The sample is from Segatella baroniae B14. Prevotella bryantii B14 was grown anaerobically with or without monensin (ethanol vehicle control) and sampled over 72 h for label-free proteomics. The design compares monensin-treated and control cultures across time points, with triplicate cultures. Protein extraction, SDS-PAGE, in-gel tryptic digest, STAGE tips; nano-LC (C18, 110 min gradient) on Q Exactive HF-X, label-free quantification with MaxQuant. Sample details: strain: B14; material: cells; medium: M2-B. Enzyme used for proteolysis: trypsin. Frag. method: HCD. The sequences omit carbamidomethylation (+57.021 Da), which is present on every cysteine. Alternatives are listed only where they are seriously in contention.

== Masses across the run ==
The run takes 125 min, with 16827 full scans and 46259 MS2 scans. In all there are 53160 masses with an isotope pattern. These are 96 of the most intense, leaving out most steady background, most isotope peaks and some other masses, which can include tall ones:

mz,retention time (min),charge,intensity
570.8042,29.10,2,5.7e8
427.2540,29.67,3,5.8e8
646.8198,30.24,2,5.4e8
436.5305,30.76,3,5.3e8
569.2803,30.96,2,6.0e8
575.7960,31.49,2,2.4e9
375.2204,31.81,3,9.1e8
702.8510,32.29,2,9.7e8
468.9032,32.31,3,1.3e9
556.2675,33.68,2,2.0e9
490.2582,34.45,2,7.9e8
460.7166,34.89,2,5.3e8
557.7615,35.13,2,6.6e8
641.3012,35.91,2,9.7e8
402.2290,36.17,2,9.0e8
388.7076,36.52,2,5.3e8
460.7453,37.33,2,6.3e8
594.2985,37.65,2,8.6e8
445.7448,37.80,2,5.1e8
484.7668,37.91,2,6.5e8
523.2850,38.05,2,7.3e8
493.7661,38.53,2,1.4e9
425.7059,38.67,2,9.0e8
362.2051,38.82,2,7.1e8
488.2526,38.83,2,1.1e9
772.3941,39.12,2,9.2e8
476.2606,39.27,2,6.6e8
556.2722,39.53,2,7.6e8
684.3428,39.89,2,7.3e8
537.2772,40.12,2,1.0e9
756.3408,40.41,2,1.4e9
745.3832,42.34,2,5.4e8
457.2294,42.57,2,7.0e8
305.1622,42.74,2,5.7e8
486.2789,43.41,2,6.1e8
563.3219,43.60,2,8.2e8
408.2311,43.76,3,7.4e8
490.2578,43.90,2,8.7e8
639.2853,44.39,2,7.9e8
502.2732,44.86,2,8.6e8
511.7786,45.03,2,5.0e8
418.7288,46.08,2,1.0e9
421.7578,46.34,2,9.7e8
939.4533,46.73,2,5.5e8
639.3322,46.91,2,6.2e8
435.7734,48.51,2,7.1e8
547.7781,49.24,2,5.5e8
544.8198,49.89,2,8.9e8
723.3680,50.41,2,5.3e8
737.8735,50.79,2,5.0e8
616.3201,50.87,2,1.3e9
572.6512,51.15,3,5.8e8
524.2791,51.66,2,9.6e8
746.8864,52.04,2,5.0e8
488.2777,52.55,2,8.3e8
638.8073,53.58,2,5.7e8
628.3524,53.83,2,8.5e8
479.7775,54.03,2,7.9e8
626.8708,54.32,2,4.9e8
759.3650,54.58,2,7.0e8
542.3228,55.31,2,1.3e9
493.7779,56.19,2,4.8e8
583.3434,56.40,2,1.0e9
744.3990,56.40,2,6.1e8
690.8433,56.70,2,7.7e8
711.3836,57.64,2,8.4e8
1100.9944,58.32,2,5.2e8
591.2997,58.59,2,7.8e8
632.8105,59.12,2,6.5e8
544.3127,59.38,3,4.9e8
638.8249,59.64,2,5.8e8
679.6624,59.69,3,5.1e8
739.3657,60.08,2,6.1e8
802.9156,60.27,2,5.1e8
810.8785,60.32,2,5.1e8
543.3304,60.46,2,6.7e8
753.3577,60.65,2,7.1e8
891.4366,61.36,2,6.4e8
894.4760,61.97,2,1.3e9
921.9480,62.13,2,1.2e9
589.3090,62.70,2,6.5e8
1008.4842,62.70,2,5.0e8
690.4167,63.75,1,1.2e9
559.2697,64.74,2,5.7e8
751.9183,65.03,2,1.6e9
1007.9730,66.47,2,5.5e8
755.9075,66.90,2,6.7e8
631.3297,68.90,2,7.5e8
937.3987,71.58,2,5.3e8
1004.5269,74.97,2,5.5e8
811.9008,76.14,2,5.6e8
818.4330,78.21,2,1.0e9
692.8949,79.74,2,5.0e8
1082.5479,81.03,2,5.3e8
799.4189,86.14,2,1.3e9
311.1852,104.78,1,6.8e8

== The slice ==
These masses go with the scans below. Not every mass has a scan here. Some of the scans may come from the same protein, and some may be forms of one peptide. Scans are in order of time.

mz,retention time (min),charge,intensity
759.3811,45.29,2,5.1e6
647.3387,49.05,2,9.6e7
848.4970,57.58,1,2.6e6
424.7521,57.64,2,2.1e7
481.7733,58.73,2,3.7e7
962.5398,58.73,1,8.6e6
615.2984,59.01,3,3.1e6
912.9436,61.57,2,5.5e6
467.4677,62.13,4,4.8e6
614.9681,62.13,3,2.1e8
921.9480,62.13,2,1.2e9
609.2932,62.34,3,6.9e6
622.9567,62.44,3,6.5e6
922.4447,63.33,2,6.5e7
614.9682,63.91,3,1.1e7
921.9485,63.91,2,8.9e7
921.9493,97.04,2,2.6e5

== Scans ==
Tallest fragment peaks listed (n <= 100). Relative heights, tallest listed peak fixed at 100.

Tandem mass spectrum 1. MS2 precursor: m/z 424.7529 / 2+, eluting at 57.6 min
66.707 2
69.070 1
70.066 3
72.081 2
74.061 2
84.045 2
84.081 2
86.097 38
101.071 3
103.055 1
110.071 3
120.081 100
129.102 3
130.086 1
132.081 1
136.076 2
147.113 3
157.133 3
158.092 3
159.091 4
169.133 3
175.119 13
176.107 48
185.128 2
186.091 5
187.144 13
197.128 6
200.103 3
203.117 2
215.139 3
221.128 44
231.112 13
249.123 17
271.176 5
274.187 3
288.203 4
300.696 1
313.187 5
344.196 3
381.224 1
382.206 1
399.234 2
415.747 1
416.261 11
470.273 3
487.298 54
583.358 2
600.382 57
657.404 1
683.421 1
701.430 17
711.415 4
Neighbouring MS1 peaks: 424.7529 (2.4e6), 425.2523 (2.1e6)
Suggested sequence: FTIAQLR
Confidence: 0.99
Source protein: Putative immunoreactive 43 kDa antigen PG32 (PBR_2501, D8DZE1, Segatella baroniae)
Annotated peaks: 74.06 = imm. T | 84.05 = imm. Q-NH3 | 86.10 = imm. L/I | 101.07 = imm. Q | 120.08 = imm. F | 157.13 = internal IA-CO | 158.09 = y(1)-NH3+ | 175.12 = y(1)+ | 185.13 = internal IA | 187.14 = internal TI-CO | 197.13 = internal TI-H2O | 200.10 = internal AQ | 215.14 = internal TI | 221.13 = a(2)+ | 231.11 = b(2)-H2O+ | 249.12 = b(2)+ | 271.18 = y(2)-NH3+ | 288.20 = y(2)+ | 300.70 = y(5)++ | 313.19 = internal IAQ | 344.20 = b(3)-H2O+ | 399.23 = y(3)-NH3+ | 415.75 = p-H2O++ | 416.26 = y(3)+ | 470.27 = y(4)-NH3+ | 487.30 = y(4)+ | 583.36 = y(5)-NH3+ | 600.38 = y(5)+ | 683.42 = y(6)-H2O+ | 701.43 = y(6)+

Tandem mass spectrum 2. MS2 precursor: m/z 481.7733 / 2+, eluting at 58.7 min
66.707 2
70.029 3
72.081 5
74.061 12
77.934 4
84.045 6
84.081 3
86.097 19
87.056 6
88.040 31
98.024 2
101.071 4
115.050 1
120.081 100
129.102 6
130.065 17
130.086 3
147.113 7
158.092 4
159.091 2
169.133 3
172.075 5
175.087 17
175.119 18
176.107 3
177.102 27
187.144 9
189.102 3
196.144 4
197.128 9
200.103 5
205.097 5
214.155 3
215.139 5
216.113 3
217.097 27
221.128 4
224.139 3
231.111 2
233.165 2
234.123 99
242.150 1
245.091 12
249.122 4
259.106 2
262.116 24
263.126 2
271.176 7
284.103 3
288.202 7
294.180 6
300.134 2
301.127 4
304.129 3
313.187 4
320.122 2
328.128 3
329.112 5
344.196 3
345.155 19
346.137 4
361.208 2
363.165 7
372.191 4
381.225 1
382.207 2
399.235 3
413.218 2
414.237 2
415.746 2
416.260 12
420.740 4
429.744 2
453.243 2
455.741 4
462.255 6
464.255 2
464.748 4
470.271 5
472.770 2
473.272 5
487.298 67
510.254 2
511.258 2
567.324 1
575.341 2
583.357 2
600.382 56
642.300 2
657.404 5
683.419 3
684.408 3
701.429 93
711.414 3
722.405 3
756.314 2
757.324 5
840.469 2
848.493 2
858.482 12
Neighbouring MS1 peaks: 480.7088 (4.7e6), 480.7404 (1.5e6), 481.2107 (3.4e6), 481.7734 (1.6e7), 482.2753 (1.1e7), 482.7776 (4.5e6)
Relative to scan 1, the neutral mass is about 114.04 Da heavier. The peaks in common include scan 1's y(1)+, y(2)+, y(3)+, y(4)+, y(5)+ and y(6)+. Moved by the same mass: that scan's b(2)+ to 363.17 (b(3)+ here).
Suggested sequence: NFTIAQLR
Confidence: 0.99
Source protein: Putative immunoreactive 43 kDa antigen PG32 (PBR_2501, D8DZE1, Segatella baroniae)
Annotated peaks: 74.06 = imm. T | 84.05 = imm. Q-NH3 | 86.10 = imm. L/I | 87.06 = a(1)+ | 101.07 = imm. Q | 120.08 = imm. F | 158.09 = y(1)-NH3+ | 175.12 = y(1)+ | 187.14 = internal TI-CO | 197.13 = internal TI-H2O | 200.10 = internal AQ | 214.16 = internal QL-CO | 215.14 = internal TI | 221.13 = internal FT-CO | 231.11 = internal FT-H2O | 234.12 = a(2)+ | 242.15 = internal QL | 245.09 = b(2)-NH3+ | 249.12 = internal FT | 262.12 = b(2)+ | 271.18 = y(2)-NH3+ | 288.20 = y(2)+ | 313.19 = internal IAQ | 345.16 = b(3)-H2O+ | 346.14 = b(3)-NH3+ | 363.17 = b(3)+ | 399.24 = y(3)-NH3+ | 414.24 = internal TIAQ | 415.75 = y(7)-H2O++ | 416.26 = y(3)+ | 470.27 = y(4)-NH3+ | 472.77 = p-H2O++ | 487.30 = y(4)+ | 583.36 = y(5)-NH3+ | 600.38 = y(5)+ | 683.42 = y(6)-H2O+ | 684.41 = y(6)-NH3+ | 701.43 = y(6)+ | 848.49 = y(7)+

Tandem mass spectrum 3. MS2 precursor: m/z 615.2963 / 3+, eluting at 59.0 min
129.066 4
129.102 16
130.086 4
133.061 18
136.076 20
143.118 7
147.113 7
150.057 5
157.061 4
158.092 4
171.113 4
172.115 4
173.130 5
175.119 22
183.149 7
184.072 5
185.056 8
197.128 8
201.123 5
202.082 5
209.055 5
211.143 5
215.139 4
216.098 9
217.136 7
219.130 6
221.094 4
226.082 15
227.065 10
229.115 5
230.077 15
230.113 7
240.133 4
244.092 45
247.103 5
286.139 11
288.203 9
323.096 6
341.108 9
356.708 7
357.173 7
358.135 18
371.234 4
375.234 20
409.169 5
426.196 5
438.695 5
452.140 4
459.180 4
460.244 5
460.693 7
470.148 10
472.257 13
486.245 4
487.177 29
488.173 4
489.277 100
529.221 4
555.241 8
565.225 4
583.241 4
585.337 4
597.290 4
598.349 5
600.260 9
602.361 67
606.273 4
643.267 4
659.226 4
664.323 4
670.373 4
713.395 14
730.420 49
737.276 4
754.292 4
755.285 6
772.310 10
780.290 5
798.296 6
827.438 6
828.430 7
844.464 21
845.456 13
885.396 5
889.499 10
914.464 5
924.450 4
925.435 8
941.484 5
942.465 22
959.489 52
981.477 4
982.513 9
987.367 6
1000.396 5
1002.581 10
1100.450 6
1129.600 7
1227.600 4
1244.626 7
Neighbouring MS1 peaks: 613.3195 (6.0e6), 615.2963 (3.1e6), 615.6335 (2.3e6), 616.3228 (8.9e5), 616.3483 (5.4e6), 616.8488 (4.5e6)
Suggested sequence: DQNEIDGLN[Deamidated]NQINSLR
Confidence: 0.75
Not ruled out: DQNEIDGLNN[Deamidated]QINSLR (confidence 0.25)
Source protein: Putative immunoreactive 43 kDa antigen PG32 (PBR_2501, D8DZE1, Segatella baroniae)
Annotated peaks (first sequence): 143.12 = internal GL-CO | 158.09 = y(1)-NH3+ | 171.11 = internal GL | 173.13 = internal SL-CO | 175.12 = y(1)+ | 184.07 = internal NS-H2O | 201.12 = internal SL | 202.08 = internal NS | 216.10 = a(2)+ | 226.08 = b(2)-H2O+ | 227.07 = b(2)-NH3+ | 230.08 = internal N[Deamidated]N | 244.09 = b(2)+ | 286.14 = internal IDG | 288.20 = y(2)+ | 341.11 = b(3)-NH3+ | 356.71 = y(6)-H2O++ | 358.14 = b(3)+ | 375.23 = y(3)+ | 459.18 = a(4)+ | 470.15 = b(4)-NH3+ | 487.18 = b(4)+ | 489.28 = y(4)+ | 585.34 = y(5)-NH3+ | 600.26 = b(5)+ | 602.36 = y(5)+ | 713.40 = y(6)-NH3+ | 730.42 = y(6)+ | 754.29 = b(7)-H2O+ | 755.29 = b(7)-NH3+ | 772.31 = b(7)+ | 827.44 = y(7)-NH3+ | 844.46 = y(7)+ | 885.40 = b(8)+ | 941.48 = y(8)-H2O+ | 942.47 = y(8)-NH3+ | 959.49 = y(8)+ | 1129.60 = y(10)+ | 1227.60 = y(11)-NH3+ | 1244.63 = y(11)+

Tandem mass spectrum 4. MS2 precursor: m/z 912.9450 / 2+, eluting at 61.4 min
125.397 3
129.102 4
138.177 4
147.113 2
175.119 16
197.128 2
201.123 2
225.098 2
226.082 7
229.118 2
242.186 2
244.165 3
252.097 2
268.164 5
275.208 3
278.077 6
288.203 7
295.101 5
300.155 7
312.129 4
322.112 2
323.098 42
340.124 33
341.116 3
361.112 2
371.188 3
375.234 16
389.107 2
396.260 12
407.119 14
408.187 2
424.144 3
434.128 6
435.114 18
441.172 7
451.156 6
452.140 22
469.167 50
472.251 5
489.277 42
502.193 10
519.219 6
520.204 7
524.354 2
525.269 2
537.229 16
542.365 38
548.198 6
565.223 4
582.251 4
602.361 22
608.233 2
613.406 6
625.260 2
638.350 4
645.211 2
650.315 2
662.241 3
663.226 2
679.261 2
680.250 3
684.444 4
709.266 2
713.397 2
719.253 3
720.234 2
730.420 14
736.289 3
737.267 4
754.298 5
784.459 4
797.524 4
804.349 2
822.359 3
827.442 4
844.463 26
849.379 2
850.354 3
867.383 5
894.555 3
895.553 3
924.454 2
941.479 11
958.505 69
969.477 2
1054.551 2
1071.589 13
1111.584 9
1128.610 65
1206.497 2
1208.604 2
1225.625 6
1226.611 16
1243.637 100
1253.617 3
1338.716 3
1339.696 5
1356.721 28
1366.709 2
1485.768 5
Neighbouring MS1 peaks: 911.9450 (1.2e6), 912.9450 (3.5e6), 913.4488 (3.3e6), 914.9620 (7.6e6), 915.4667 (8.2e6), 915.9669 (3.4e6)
Suggested sequence: D[Dehydrated]QNEIDGLNNQINSLR
Confidence: 0.85
Source protein: Putative immunoreactive 43 kDa antigen PG32 (PBR_2501, D8DZE1, Segatella baroniae)
Annotated peaks: 175.12 = y(1)+ | 201.12 = internal SL | 226.08 = b(2)+ | 229.12 = internal ID | 288.20 = y(2)+ | 312.13 = a(3)+ | 322.11 = b(3)-H2O+ | 323.10 = b(3)-NH3+ | 340.12 = b(3)+ | 375.23 = y(3)+ | 441.17 = a(4)+ | 451.16 = b(4)-H2O+ | 452.14 = b(4)-NH3+ | 469.17 = b(4)+ | 472.25 = y(4)-NH3+ | 489.28 = y(4)+ | 565.22 = b(5)-NH3+ | 582.25 = b(5)+ | 602.36 = y(5)+ | 679.26 = b(6)-H2O+ | 680.25 = b(6)-NH3+ | 713.40 = y(6)-NH3+ | 730.42 = y(6)+ | 736.29 = b(7)-H2O+ | 737.27 = b(7)-NH3+ | 754.30 = b(7)+ | 827.44 = y(7)-NH3+ | 844.46 = y(7)+ | 849.38 = b(8)-H2O+ | 850.35 = b(8)-NH3+ | 867.38 = b(8)+ | 941.48 = y(8)-NH3+ | 958.51 = y(8)+ | 1071.59 = y(9)+ | 1111.58 = y(10)-NH3+ | 1128.61 = y(10)+ | 1206.50 = b(11)-NH3+ | 1225.63 = y(11)-H2O+ | 1226.61 = y(11)-NH3+ | 1243.64 = y(11)+ | 1338.72 = y(12)-H2O+ | 1339.70 = y(12)-NH3+ | 1356.72 = y(12)+ | 1485.77 = y(13)+

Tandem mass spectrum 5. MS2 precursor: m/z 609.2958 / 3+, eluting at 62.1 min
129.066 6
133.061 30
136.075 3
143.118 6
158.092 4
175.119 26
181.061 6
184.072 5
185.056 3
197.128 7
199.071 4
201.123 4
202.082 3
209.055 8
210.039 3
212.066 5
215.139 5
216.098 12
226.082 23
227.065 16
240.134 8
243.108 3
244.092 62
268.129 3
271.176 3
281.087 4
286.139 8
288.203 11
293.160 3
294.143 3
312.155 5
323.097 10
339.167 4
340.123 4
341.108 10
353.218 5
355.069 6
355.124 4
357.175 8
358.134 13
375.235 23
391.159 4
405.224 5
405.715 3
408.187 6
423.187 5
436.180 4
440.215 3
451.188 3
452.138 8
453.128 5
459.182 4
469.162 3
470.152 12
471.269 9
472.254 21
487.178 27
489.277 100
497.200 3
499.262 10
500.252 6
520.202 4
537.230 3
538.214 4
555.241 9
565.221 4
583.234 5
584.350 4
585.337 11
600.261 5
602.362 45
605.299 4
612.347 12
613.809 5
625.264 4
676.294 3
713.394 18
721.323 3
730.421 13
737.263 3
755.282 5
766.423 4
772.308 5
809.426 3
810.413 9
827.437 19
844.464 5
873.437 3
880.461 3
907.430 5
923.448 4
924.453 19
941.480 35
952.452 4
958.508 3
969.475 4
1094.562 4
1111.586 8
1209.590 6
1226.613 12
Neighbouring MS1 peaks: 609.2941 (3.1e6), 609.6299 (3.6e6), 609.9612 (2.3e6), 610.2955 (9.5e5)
Suggested sequence: no peptide assigned

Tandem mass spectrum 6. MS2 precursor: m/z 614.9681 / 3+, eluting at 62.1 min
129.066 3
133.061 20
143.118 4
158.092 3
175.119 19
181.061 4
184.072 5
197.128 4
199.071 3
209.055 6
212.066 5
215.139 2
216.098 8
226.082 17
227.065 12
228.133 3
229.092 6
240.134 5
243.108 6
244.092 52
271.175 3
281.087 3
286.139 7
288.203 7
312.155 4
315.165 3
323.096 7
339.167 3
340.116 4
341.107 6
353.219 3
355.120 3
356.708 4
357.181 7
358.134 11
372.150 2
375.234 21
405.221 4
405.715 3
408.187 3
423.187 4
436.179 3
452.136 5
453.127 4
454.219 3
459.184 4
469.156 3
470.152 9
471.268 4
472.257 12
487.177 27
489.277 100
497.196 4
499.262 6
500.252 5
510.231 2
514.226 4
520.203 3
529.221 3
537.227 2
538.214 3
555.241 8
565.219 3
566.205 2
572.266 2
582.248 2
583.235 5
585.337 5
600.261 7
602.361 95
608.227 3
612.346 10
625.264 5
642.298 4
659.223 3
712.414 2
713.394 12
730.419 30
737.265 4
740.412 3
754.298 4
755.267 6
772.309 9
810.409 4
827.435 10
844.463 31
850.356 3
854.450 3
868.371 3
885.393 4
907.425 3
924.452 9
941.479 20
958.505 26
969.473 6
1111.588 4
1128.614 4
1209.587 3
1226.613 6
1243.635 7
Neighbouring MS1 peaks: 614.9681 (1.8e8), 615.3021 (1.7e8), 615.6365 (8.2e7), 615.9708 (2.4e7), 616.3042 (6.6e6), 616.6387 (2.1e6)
Against scan 4, the neutral mass is about 18.01 Da heavier. The peaks in common include that scan's y(3)+, y(4)+, y(5)+, y(6)+, y(7)+, y(8)+, y(10)+ and y(11)+. Shifted by that mass: that scan's b(2)+ to 244.09, b(3)+ to 358.13, b(4)+ to 487.18, b(5)+ to 600.26, b(7)+ to 772.31.
Suggested sequence: DQNEIDGLNNQINSLR
Confidence: 0.99
Source protein: Putative immunoreactive 43 kDa antigen PG32 (PBR_2501, D8DZE1, Segatella baroniae)
Annotated peaks: 158.09 = y(1)-NH3+ | 175.12 = y(1)+ | 216.10 = a(2)+ | 226.08 = b(2)-H2O+ | 227.07 = b(2)-NH3+ | 228.13 = internal LN | 229.09 = internal NN | 243.11 = internal QN | 244.09 = b(2)+ | 271.18 = y(2)-NH3+ | 286.14 = internal IDG | 288.20 = y(2)+ | 315.17 = internal INS | 341.11 = b(3)-NH3+ | 356.71 = y(6)-H2O++ | 358.13 = b(3)+ | 372.15 = internal QNE | 375.23 = y(3)+ | 459.18 = a(4)+ | 470.15 = b(4)-NH3+ | 471.27 = y(4)-H2O+ | 487.18 = b(4)+ | 489.28 = y(4)+ | 572.27 = a(5)+ | 582.25 = b(5)-H2O+ | 583.24 = b(5)-NH3+ | 585.34 = y(5)-NH3+ | 600.26 = b(5)+ | 602.36 = y(5)+ | 712.41 = y(6)-H2O+ | 713.39 = y(6)-NH3+ | 730.42 = y(6)+ | 754.30 = b(7)-H2O+ | 772.31 = b(7)+ | 827.44 = y(7)-NH3+ | 844.46 = y(7)+ | 868.37 = b(8)-NH3+ | 885.39 = b(8)+ | 941.48 = y(8)-NH3+ | 958.51 = y(8)+ | 1111.59 = y(10)-NH3+ | 1128.61 = y(10)+ | 1226.61 = y(11)-NH3+ | 1243.64 = y(11)+

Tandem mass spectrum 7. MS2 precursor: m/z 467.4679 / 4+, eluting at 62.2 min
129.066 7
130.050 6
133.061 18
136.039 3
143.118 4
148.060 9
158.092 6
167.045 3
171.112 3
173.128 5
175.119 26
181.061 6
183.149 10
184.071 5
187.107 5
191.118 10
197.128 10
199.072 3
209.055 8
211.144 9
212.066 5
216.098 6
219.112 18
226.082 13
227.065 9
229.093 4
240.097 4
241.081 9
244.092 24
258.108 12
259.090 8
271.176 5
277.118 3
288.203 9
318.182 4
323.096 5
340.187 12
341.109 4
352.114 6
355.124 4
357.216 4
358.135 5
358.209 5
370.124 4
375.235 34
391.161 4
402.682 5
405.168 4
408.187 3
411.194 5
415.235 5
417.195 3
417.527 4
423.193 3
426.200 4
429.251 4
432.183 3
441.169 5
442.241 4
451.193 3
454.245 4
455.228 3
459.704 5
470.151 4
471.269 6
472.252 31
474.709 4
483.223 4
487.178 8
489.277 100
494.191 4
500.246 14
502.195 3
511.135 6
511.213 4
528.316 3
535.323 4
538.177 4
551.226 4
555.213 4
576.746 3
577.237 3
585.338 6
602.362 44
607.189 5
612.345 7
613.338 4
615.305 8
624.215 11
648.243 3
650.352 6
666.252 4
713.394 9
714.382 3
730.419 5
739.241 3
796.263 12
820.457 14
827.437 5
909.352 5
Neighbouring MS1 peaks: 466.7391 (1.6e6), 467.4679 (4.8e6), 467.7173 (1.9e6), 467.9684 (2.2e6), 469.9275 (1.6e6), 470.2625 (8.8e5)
Against scan 6, the neutral mass is about 23.96 Da heavier. Recurring here: that scan's b(3)+, b(4)+, y(1)+, y(2)+, y(3)+, y(4)+, y(5)+ and y(6)+. Shifted by that mass: scan 6's b(7)+ to 796.26, b(8)+ to 909.35.
Suggested sequence: DQNEIDGLNNQINSLR, carrying an aluminium ion in place of three protons (+23.958 Da) at an undetermined site
Confidence: 0.90
Source protein: Putative immunoreactive 43 kDa antigen PG32 (PBR_2501, D8DZE1, Segatella baroniae)
Annotated peaks: 143.12 = internal GL-CO | 158.09 = y(1)-NH3+ | 171.11 = internal GL | 175.12 = y(1)+ | 216.10 = a(2)+ | 226.08 = b(2)-H2O+ | 227.07 = b(2)-NH3+ | 229.09 = internal NN | 244.09 = b(2)+ | 271.18 = y(2)-NH3+ | 288.20 = y(2)+ | 341.11 = b(3)-NH3+ | 358.14 = b(3)+ | 358.21 = y(3)-NH3+ | 375.24 = y(3)+ | 470.15 = b(4)-NH3+ | 471.27 = y(4)-H2O+ | 472.25 = y(4)-NH3+ | 487.18 = b(4)+ | 489.28 = y(4)+ | 585.34 = y(5)-NH3+ | 602.36 = y(5)+ | 713.39 = y(6)-NH3+ | 730.42 = y(6)+ | 739.24 = b(6)+ | 796.26 = b(7)+ | 827.44 = y(7)-NH3+ | 909.35 = b(8)+

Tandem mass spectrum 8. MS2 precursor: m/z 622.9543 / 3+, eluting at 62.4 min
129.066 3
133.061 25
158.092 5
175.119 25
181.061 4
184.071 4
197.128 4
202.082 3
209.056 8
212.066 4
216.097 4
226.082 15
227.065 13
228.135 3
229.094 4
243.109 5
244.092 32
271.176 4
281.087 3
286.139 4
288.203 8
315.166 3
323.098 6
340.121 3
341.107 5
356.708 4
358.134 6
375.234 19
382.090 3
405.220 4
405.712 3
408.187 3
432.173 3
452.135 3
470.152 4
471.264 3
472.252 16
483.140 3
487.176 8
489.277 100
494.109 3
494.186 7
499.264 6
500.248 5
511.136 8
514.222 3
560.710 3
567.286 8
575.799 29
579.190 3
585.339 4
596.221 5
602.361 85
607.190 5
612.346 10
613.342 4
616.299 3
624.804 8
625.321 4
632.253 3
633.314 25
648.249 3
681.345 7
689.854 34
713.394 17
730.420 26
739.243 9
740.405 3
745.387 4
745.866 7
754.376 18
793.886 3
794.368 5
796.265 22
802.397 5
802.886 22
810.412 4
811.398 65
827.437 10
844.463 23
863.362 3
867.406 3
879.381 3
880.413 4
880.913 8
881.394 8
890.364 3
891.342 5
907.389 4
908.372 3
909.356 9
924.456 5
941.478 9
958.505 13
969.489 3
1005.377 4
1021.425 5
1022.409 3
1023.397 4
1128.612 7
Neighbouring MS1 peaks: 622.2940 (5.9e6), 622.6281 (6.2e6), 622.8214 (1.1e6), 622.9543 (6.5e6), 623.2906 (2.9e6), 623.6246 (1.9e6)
The same neutral mass as scan 7, in a different charge state and at about the same time. Shared peaks include that scan's b(7)+, b(8)+, y(1)+, y(2)+, y(3)+, y(4)+, y(5)+ and y(6)+.
Suggested sequence: DQNEIDGLNNQINSLR + an aluminium ion in place of three protons (+23.958 Da) (site open)
Confidence: 0.90
Source protein: Putative immunoreactive 43 kDa antigen PG32 (PBR_2501, D8DZE1, Segatella baroniae)
Annotated peaks: 158.09 = y(1)-NH3+ | 175.12 = y(1)+ | 184.07 = internal NS-H2O | 202.08 = internal NS | 216.10 = a(2)+ | 226.08 = b(2)-H2O+ | 227.07 = b(2)-NH3+ | 228.14 = internal LN | 229.09 = internal NN | 243.11 = internal QN | 244.09 = b(2)+ | 271.18 = y(2)-NH3+ | 288.20 = y(2)+ | 315.17 = internal INS | 340.12 = b(3)-H2O+ | 341.11 = b(3)-NH3+ | 356.71 = y(6)-H2O++ | 358.13 = b(3)+ | 375.23 = y(3)+ | 470.15 = b(4)-NH3+ | 471.26 = y(4)-H2O+ | 472.25 = y(4)-NH3+ | 487.18 = b(4)+ | 489.28 = y(4)+ | 585.34 = y(5)-NH3+ | 602.36 = y(5)+ | 713.39 = y(6)-NH3+ | 730.42 = y(6)+ | 739.24 = b(6)+ | 796.27 = b(7)+ | 827.44 = y(7)-NH3+ | 844.46 = y(7)+ | 867.41 = y(15)-H2O++ | 891.34 = b(8)-H2O+ | 909.36 = b(8)+ | 941.48 = y(8)-NH3+ | 958.51 = y(8)+ | 1005.38 = b(9)-H2O+ | 1023.40 = b(9)+ | 1128.61 = y(10)+

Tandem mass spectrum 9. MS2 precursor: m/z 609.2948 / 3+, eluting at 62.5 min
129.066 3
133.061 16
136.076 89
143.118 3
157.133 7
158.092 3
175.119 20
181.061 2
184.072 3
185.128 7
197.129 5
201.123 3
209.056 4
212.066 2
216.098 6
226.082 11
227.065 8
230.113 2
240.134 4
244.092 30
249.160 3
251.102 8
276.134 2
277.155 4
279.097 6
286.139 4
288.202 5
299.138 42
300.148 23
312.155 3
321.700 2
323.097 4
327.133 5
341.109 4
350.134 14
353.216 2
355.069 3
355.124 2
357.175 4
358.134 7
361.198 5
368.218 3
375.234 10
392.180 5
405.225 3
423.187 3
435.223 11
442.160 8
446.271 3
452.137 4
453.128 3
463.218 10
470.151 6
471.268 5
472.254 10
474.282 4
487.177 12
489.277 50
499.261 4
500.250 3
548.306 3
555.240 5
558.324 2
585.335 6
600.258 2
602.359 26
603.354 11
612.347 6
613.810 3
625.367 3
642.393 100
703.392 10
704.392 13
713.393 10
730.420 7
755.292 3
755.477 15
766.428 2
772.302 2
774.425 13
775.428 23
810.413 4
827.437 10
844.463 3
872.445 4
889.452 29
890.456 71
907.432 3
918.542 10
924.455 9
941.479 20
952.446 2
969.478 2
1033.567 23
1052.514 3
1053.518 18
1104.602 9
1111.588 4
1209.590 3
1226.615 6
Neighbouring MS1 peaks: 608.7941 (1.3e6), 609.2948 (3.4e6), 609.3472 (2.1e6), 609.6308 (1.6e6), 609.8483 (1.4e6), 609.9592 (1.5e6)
Suggested sequence: no confident match

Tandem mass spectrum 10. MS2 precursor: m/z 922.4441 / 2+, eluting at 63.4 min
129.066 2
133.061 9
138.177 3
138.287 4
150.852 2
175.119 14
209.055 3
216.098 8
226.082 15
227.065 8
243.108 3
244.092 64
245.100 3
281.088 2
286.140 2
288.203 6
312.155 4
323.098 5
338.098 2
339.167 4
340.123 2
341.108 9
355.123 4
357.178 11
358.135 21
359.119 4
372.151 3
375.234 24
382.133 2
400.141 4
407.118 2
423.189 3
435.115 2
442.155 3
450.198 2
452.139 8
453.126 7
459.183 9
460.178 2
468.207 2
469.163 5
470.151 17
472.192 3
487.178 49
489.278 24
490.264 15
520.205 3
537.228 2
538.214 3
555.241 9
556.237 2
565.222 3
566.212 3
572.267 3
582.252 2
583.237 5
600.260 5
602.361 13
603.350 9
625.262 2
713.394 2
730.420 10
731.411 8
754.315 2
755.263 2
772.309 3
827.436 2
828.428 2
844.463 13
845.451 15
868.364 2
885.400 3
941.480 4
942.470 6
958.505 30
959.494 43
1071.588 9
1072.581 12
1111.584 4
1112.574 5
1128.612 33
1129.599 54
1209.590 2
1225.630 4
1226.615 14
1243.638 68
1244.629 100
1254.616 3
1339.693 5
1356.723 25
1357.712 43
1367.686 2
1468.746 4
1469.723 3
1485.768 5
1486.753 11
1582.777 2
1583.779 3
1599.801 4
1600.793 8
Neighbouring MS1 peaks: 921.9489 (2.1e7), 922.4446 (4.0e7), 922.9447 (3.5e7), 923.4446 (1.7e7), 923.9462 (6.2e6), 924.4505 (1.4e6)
Compared with scan 6, the neutral mass is about 0.99 Da heavier. Shared peaks include scan 6's b(8)+, y(1)+, y(2)+, y(3)+, y(4)+, y(5)+, y(6)+ and y(7)+. Moved by the same mass: that scan's y(8)+ to 959.49, y(10)+ to 1129.60, y(11)+ to 1244.63.
Suggested sequence: DQNEIDGLN[Deamidated]NQINSLR
Confidence: 0.55
Not ruled out: DQNEIDGLNN[Deamidated]QINSLR (confidence 0.40)
Source protein: Putative immunoreactive 43 kDa antigen PG32 (PBR_2501, D8DZE1, Segatella baroniae)
Annotated peaks (first sequence): 175.12 = y(1)+ | 216.10 = a(2)+ | 226.08 = b(2)-H2O+ | 227.07 = b(2)-NH3+ | 243.11 = internal QN | 244.09 = b(2)+ | 286.14 = internal IDG | 288.20 = y(2)+ | 339.17 = internal NEI-H2O | 340.12 = b(3)-H2O+ | 341.11 = b(3)-NH3+ | 357.18 = internal NEI | 358.14 = b(3)+ | 372.15 = internal QNE | 375.23 = y(3)+ | 459.18 = a(4)+ | 469.16 = b(4)-H2O+ | 470.15 = b(4)-NH3+ | 487.18 = b(4)+ | 489.28 = y(4)+ | 572.27 = a(5)+ | 582.25 = b(5)-H2O+ | 583.24 = b(5)-NH3+ | 600.26 = b(5)+ | 602.36 = y(5)+ | 713.39 = y(6)-NH3+ | 730.42 = y(6)+ | 772.31 = b(7)+ | 827.44 = y(7)-NH3+ | 844.46 = y(7)+ | 868.36 = b(8)-NH3+ | 885.40 = b(8)+ | 941.48 = y(8)-H2O+ | 942.47 = y(8)-NH3+ | 959.49 = y(8)+ | 1072.58 = y(9)+ | 1111.58 = y(10)-H2O+ | 1112.57 = y(10)-NH3+ | 1129.60 = y(10)+ | 1226.62 = y(11)-H2O+ | 1244.63 = y(11)+ | 1339.69 = y(12)-H2O+ | 1357.71 = y(12)+ | 1468.75 = y(13)-H2O+ | 1469.72 = y(13)-NH3+ | 1486.75 = y(13)+ | 1582.78 = y(14)-H2O+ | 1583.78 = y(14)-NH3+ | 1600.79 = y(14)+

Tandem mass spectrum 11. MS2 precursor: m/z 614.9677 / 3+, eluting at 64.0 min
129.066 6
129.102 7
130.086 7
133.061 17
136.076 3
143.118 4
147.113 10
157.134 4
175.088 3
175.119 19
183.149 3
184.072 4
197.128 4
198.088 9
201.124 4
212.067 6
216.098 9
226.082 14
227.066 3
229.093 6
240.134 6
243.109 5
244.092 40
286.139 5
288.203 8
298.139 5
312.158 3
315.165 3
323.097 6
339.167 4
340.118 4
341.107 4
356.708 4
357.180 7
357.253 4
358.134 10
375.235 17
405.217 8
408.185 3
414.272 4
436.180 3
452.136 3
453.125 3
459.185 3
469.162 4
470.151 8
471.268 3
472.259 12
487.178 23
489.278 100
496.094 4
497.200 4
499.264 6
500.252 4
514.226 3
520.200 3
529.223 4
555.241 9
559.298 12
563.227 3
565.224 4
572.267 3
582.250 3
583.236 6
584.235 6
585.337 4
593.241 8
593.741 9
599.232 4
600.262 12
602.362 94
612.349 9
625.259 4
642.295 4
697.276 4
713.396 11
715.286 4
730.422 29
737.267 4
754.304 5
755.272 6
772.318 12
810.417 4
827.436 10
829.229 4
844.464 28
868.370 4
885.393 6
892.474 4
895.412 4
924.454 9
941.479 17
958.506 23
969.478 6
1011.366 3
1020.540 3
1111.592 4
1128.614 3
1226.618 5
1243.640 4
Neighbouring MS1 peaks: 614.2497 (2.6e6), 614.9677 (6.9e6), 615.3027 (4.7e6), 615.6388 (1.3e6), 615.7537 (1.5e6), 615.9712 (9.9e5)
The same precursor as scan 6, but 2 min later. Recurring here: scan 6's y(3)+, y(4)+, y(5)+, y(6)+, y(7)+, y(8)+, y(10)+ and y(11)+.
Suggested sequence: DQNEIDGLNNQINSLR
Confidence: 0.98
Source protein: Putative immunoreactive 43 kDa antigen PG32 (PBR_2501, D8DZE1, Segatella baroniae)
Annotated peaks: 175.12 = y(1)+ | 201.12 = internal SL | 216.10 = a(2)+ | 226.08 = b(2)-H2O+ | 227.07 = b(2)-NH3+ | 229.09 = internal NN | 243.11 = internal QN | 244.09 = b(2)+ | 286.14 = internal IDG | 288.20 = y(2)+ | 315.17 = internal INS | 339.17 = internal NEI-H2O | 341.11 = b(3)-NH3+ | 356.71 = y(6)-H2O++ | 357.18 = internal NEI | 358.13 = b(3)+ | 375.24 = y(3)+ | 459.19 = a(4)+ | 470.15 = b(4)-NH3+ | 471.27 = y(4)-H2O+ | 487.18 = b(4)+ | 489.28 = y(4)+ | 572.27 = a(5)+ | 582.25 = b(5)-H2O+ | 583.24 = b(5)-NH3+ | 585.34 = y(5)-NH3+ | 600.26 = b(5)+ | 602.36 = y(5)+ | 697.28 = b(6)-H2O+ | 713.40 = y(6)-NH3+ | 715.29 = b(6)+ | 730.42 = y(6)+ | 754.30 = b(7)-H2O+ | 827.44 = y(7)-NH3+ | 844.46 = y(7)+ | 868.37 = b(8)-NH3+ | 885.39 = b(8)+ | 941.48 = y(8)-NH3+ | 958.51 = y(8)+ | 1111.59 = y(10)-NH3+ | 1128.61 = y(10)+ | 1226.62 = y(11)-NH3+ | 1243.64 = y(11)+

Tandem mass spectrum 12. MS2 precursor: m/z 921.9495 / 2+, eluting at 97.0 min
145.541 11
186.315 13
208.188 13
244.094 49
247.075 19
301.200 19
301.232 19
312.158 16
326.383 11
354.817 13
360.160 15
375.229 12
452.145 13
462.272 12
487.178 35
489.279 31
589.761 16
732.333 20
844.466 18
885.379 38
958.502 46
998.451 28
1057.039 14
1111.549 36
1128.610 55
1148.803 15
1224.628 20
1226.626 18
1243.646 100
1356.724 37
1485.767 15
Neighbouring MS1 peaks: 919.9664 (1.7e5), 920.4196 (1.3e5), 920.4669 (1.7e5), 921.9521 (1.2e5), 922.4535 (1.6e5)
Same neutral mass as scan 6, at another charge, but 35 min later. The peaks in common include that scan's b(2)+, b(4)+, y(3)+, y(4)+, y(7)+, y(8)+, y(10)+ and y(11)+.
Suggested sequence: DQNEIDGLNNQINSLR
Confidence: 0.99
Source protein: Putative immunoreactive 43 kDa antigen PG32 (PBR_2501, D8DZE1, Segatella baroniae)
Annotated peaks: 244.09 = b(2)+ | 375.23 = y(3)+ | 487.18 = b(4)+ | 489.28 = y(4)+ | 844.47 = y(7)+ | 958.50 = y(8)+ | 1128.61 = y(10)+ | 1226.63 = y(11)-NH3+ | 1243.65 = y(11)+ | 1356.72 = y(12)+ | 1485.77 = y(13)+

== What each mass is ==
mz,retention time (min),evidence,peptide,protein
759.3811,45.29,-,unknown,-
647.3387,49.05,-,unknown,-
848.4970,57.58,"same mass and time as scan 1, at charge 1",FTIAQLR,Putative immunoreactive 43 kDa antigen PG32 (D8DZE1)
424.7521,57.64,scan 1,FTIAQLR,Putative immunoreactive 43 kDa antigen PG32 (D8DZE1)
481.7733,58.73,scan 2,NFTIAQLR,Putative immunoreactive 43 kDa antigen PG32 (D8DZE1)
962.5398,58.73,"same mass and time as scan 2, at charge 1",NFTIAQLR,Putative immunoreactive 43 kDa antigen PG32 (D8DZE1)
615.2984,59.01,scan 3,DQNEIDGLN[Deamidated]NQINSLR (site uncertain),Putative immunoreactive 43 kDa antigen PG32 (D8DZE1)
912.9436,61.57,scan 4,D[Dehydrated]QNEIDGLNNQINSLR,Putative immunoreactive 43 kDa antigen PG32 (D8DZE1)
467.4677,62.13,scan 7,DQNEIDGLNNQINSLR + an aluminium ion in place of three protons (+23.958 Da) (site open),Putative immunoreactive 43 kDa antigen PG32 (D8DZE1)
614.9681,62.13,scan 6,DQNEIDGLNNQINSLR,Putative immunoreactive 43 kDa antigen PG32 (D8DZE1)
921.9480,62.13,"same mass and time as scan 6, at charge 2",DQNEIDGLNNQINSLR,Putative immunoreactive 43 kDa antigen PG32 (D8DZE1)
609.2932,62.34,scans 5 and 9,unknown,-
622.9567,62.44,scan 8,DQNEIDGLNNQINSLR with an aluminium ion in place of three protons (+23.958 Da); the site is not settled,Putative immunoreactive 43 kDa antigen PG32 (D8DZE1)
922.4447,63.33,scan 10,DQNEIDGLN[Deamidated]NQINSLR (site uncertain),Putative immunoreactive 43 kDa antigen PG32 (D8DZE1)
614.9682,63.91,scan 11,DQNEIDGLNNQINSLR,Putative immunoreactive 43 kDa antigen PG32 (D8DZE1)
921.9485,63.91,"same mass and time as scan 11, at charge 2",DQNEIDGLNNQINSLR,Putative immunoreactive 43 kDa antigen PG32 (D8DZE1)
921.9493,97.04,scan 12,DQNEIDGLNNQINSLR,Putative immunoreactive 43 kDa antigen PG32 (D8DZE1)

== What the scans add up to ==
- Scans 1, 2, 3, 4, 6, 7, 8, 10, 11 and 12: 3 peptides of Putative immunoreactive 43 kDa antigen PG32 (PBR_2501, D8DZE1, Segatella baroniae). These scans cover residues 209-232 of its 378 residues.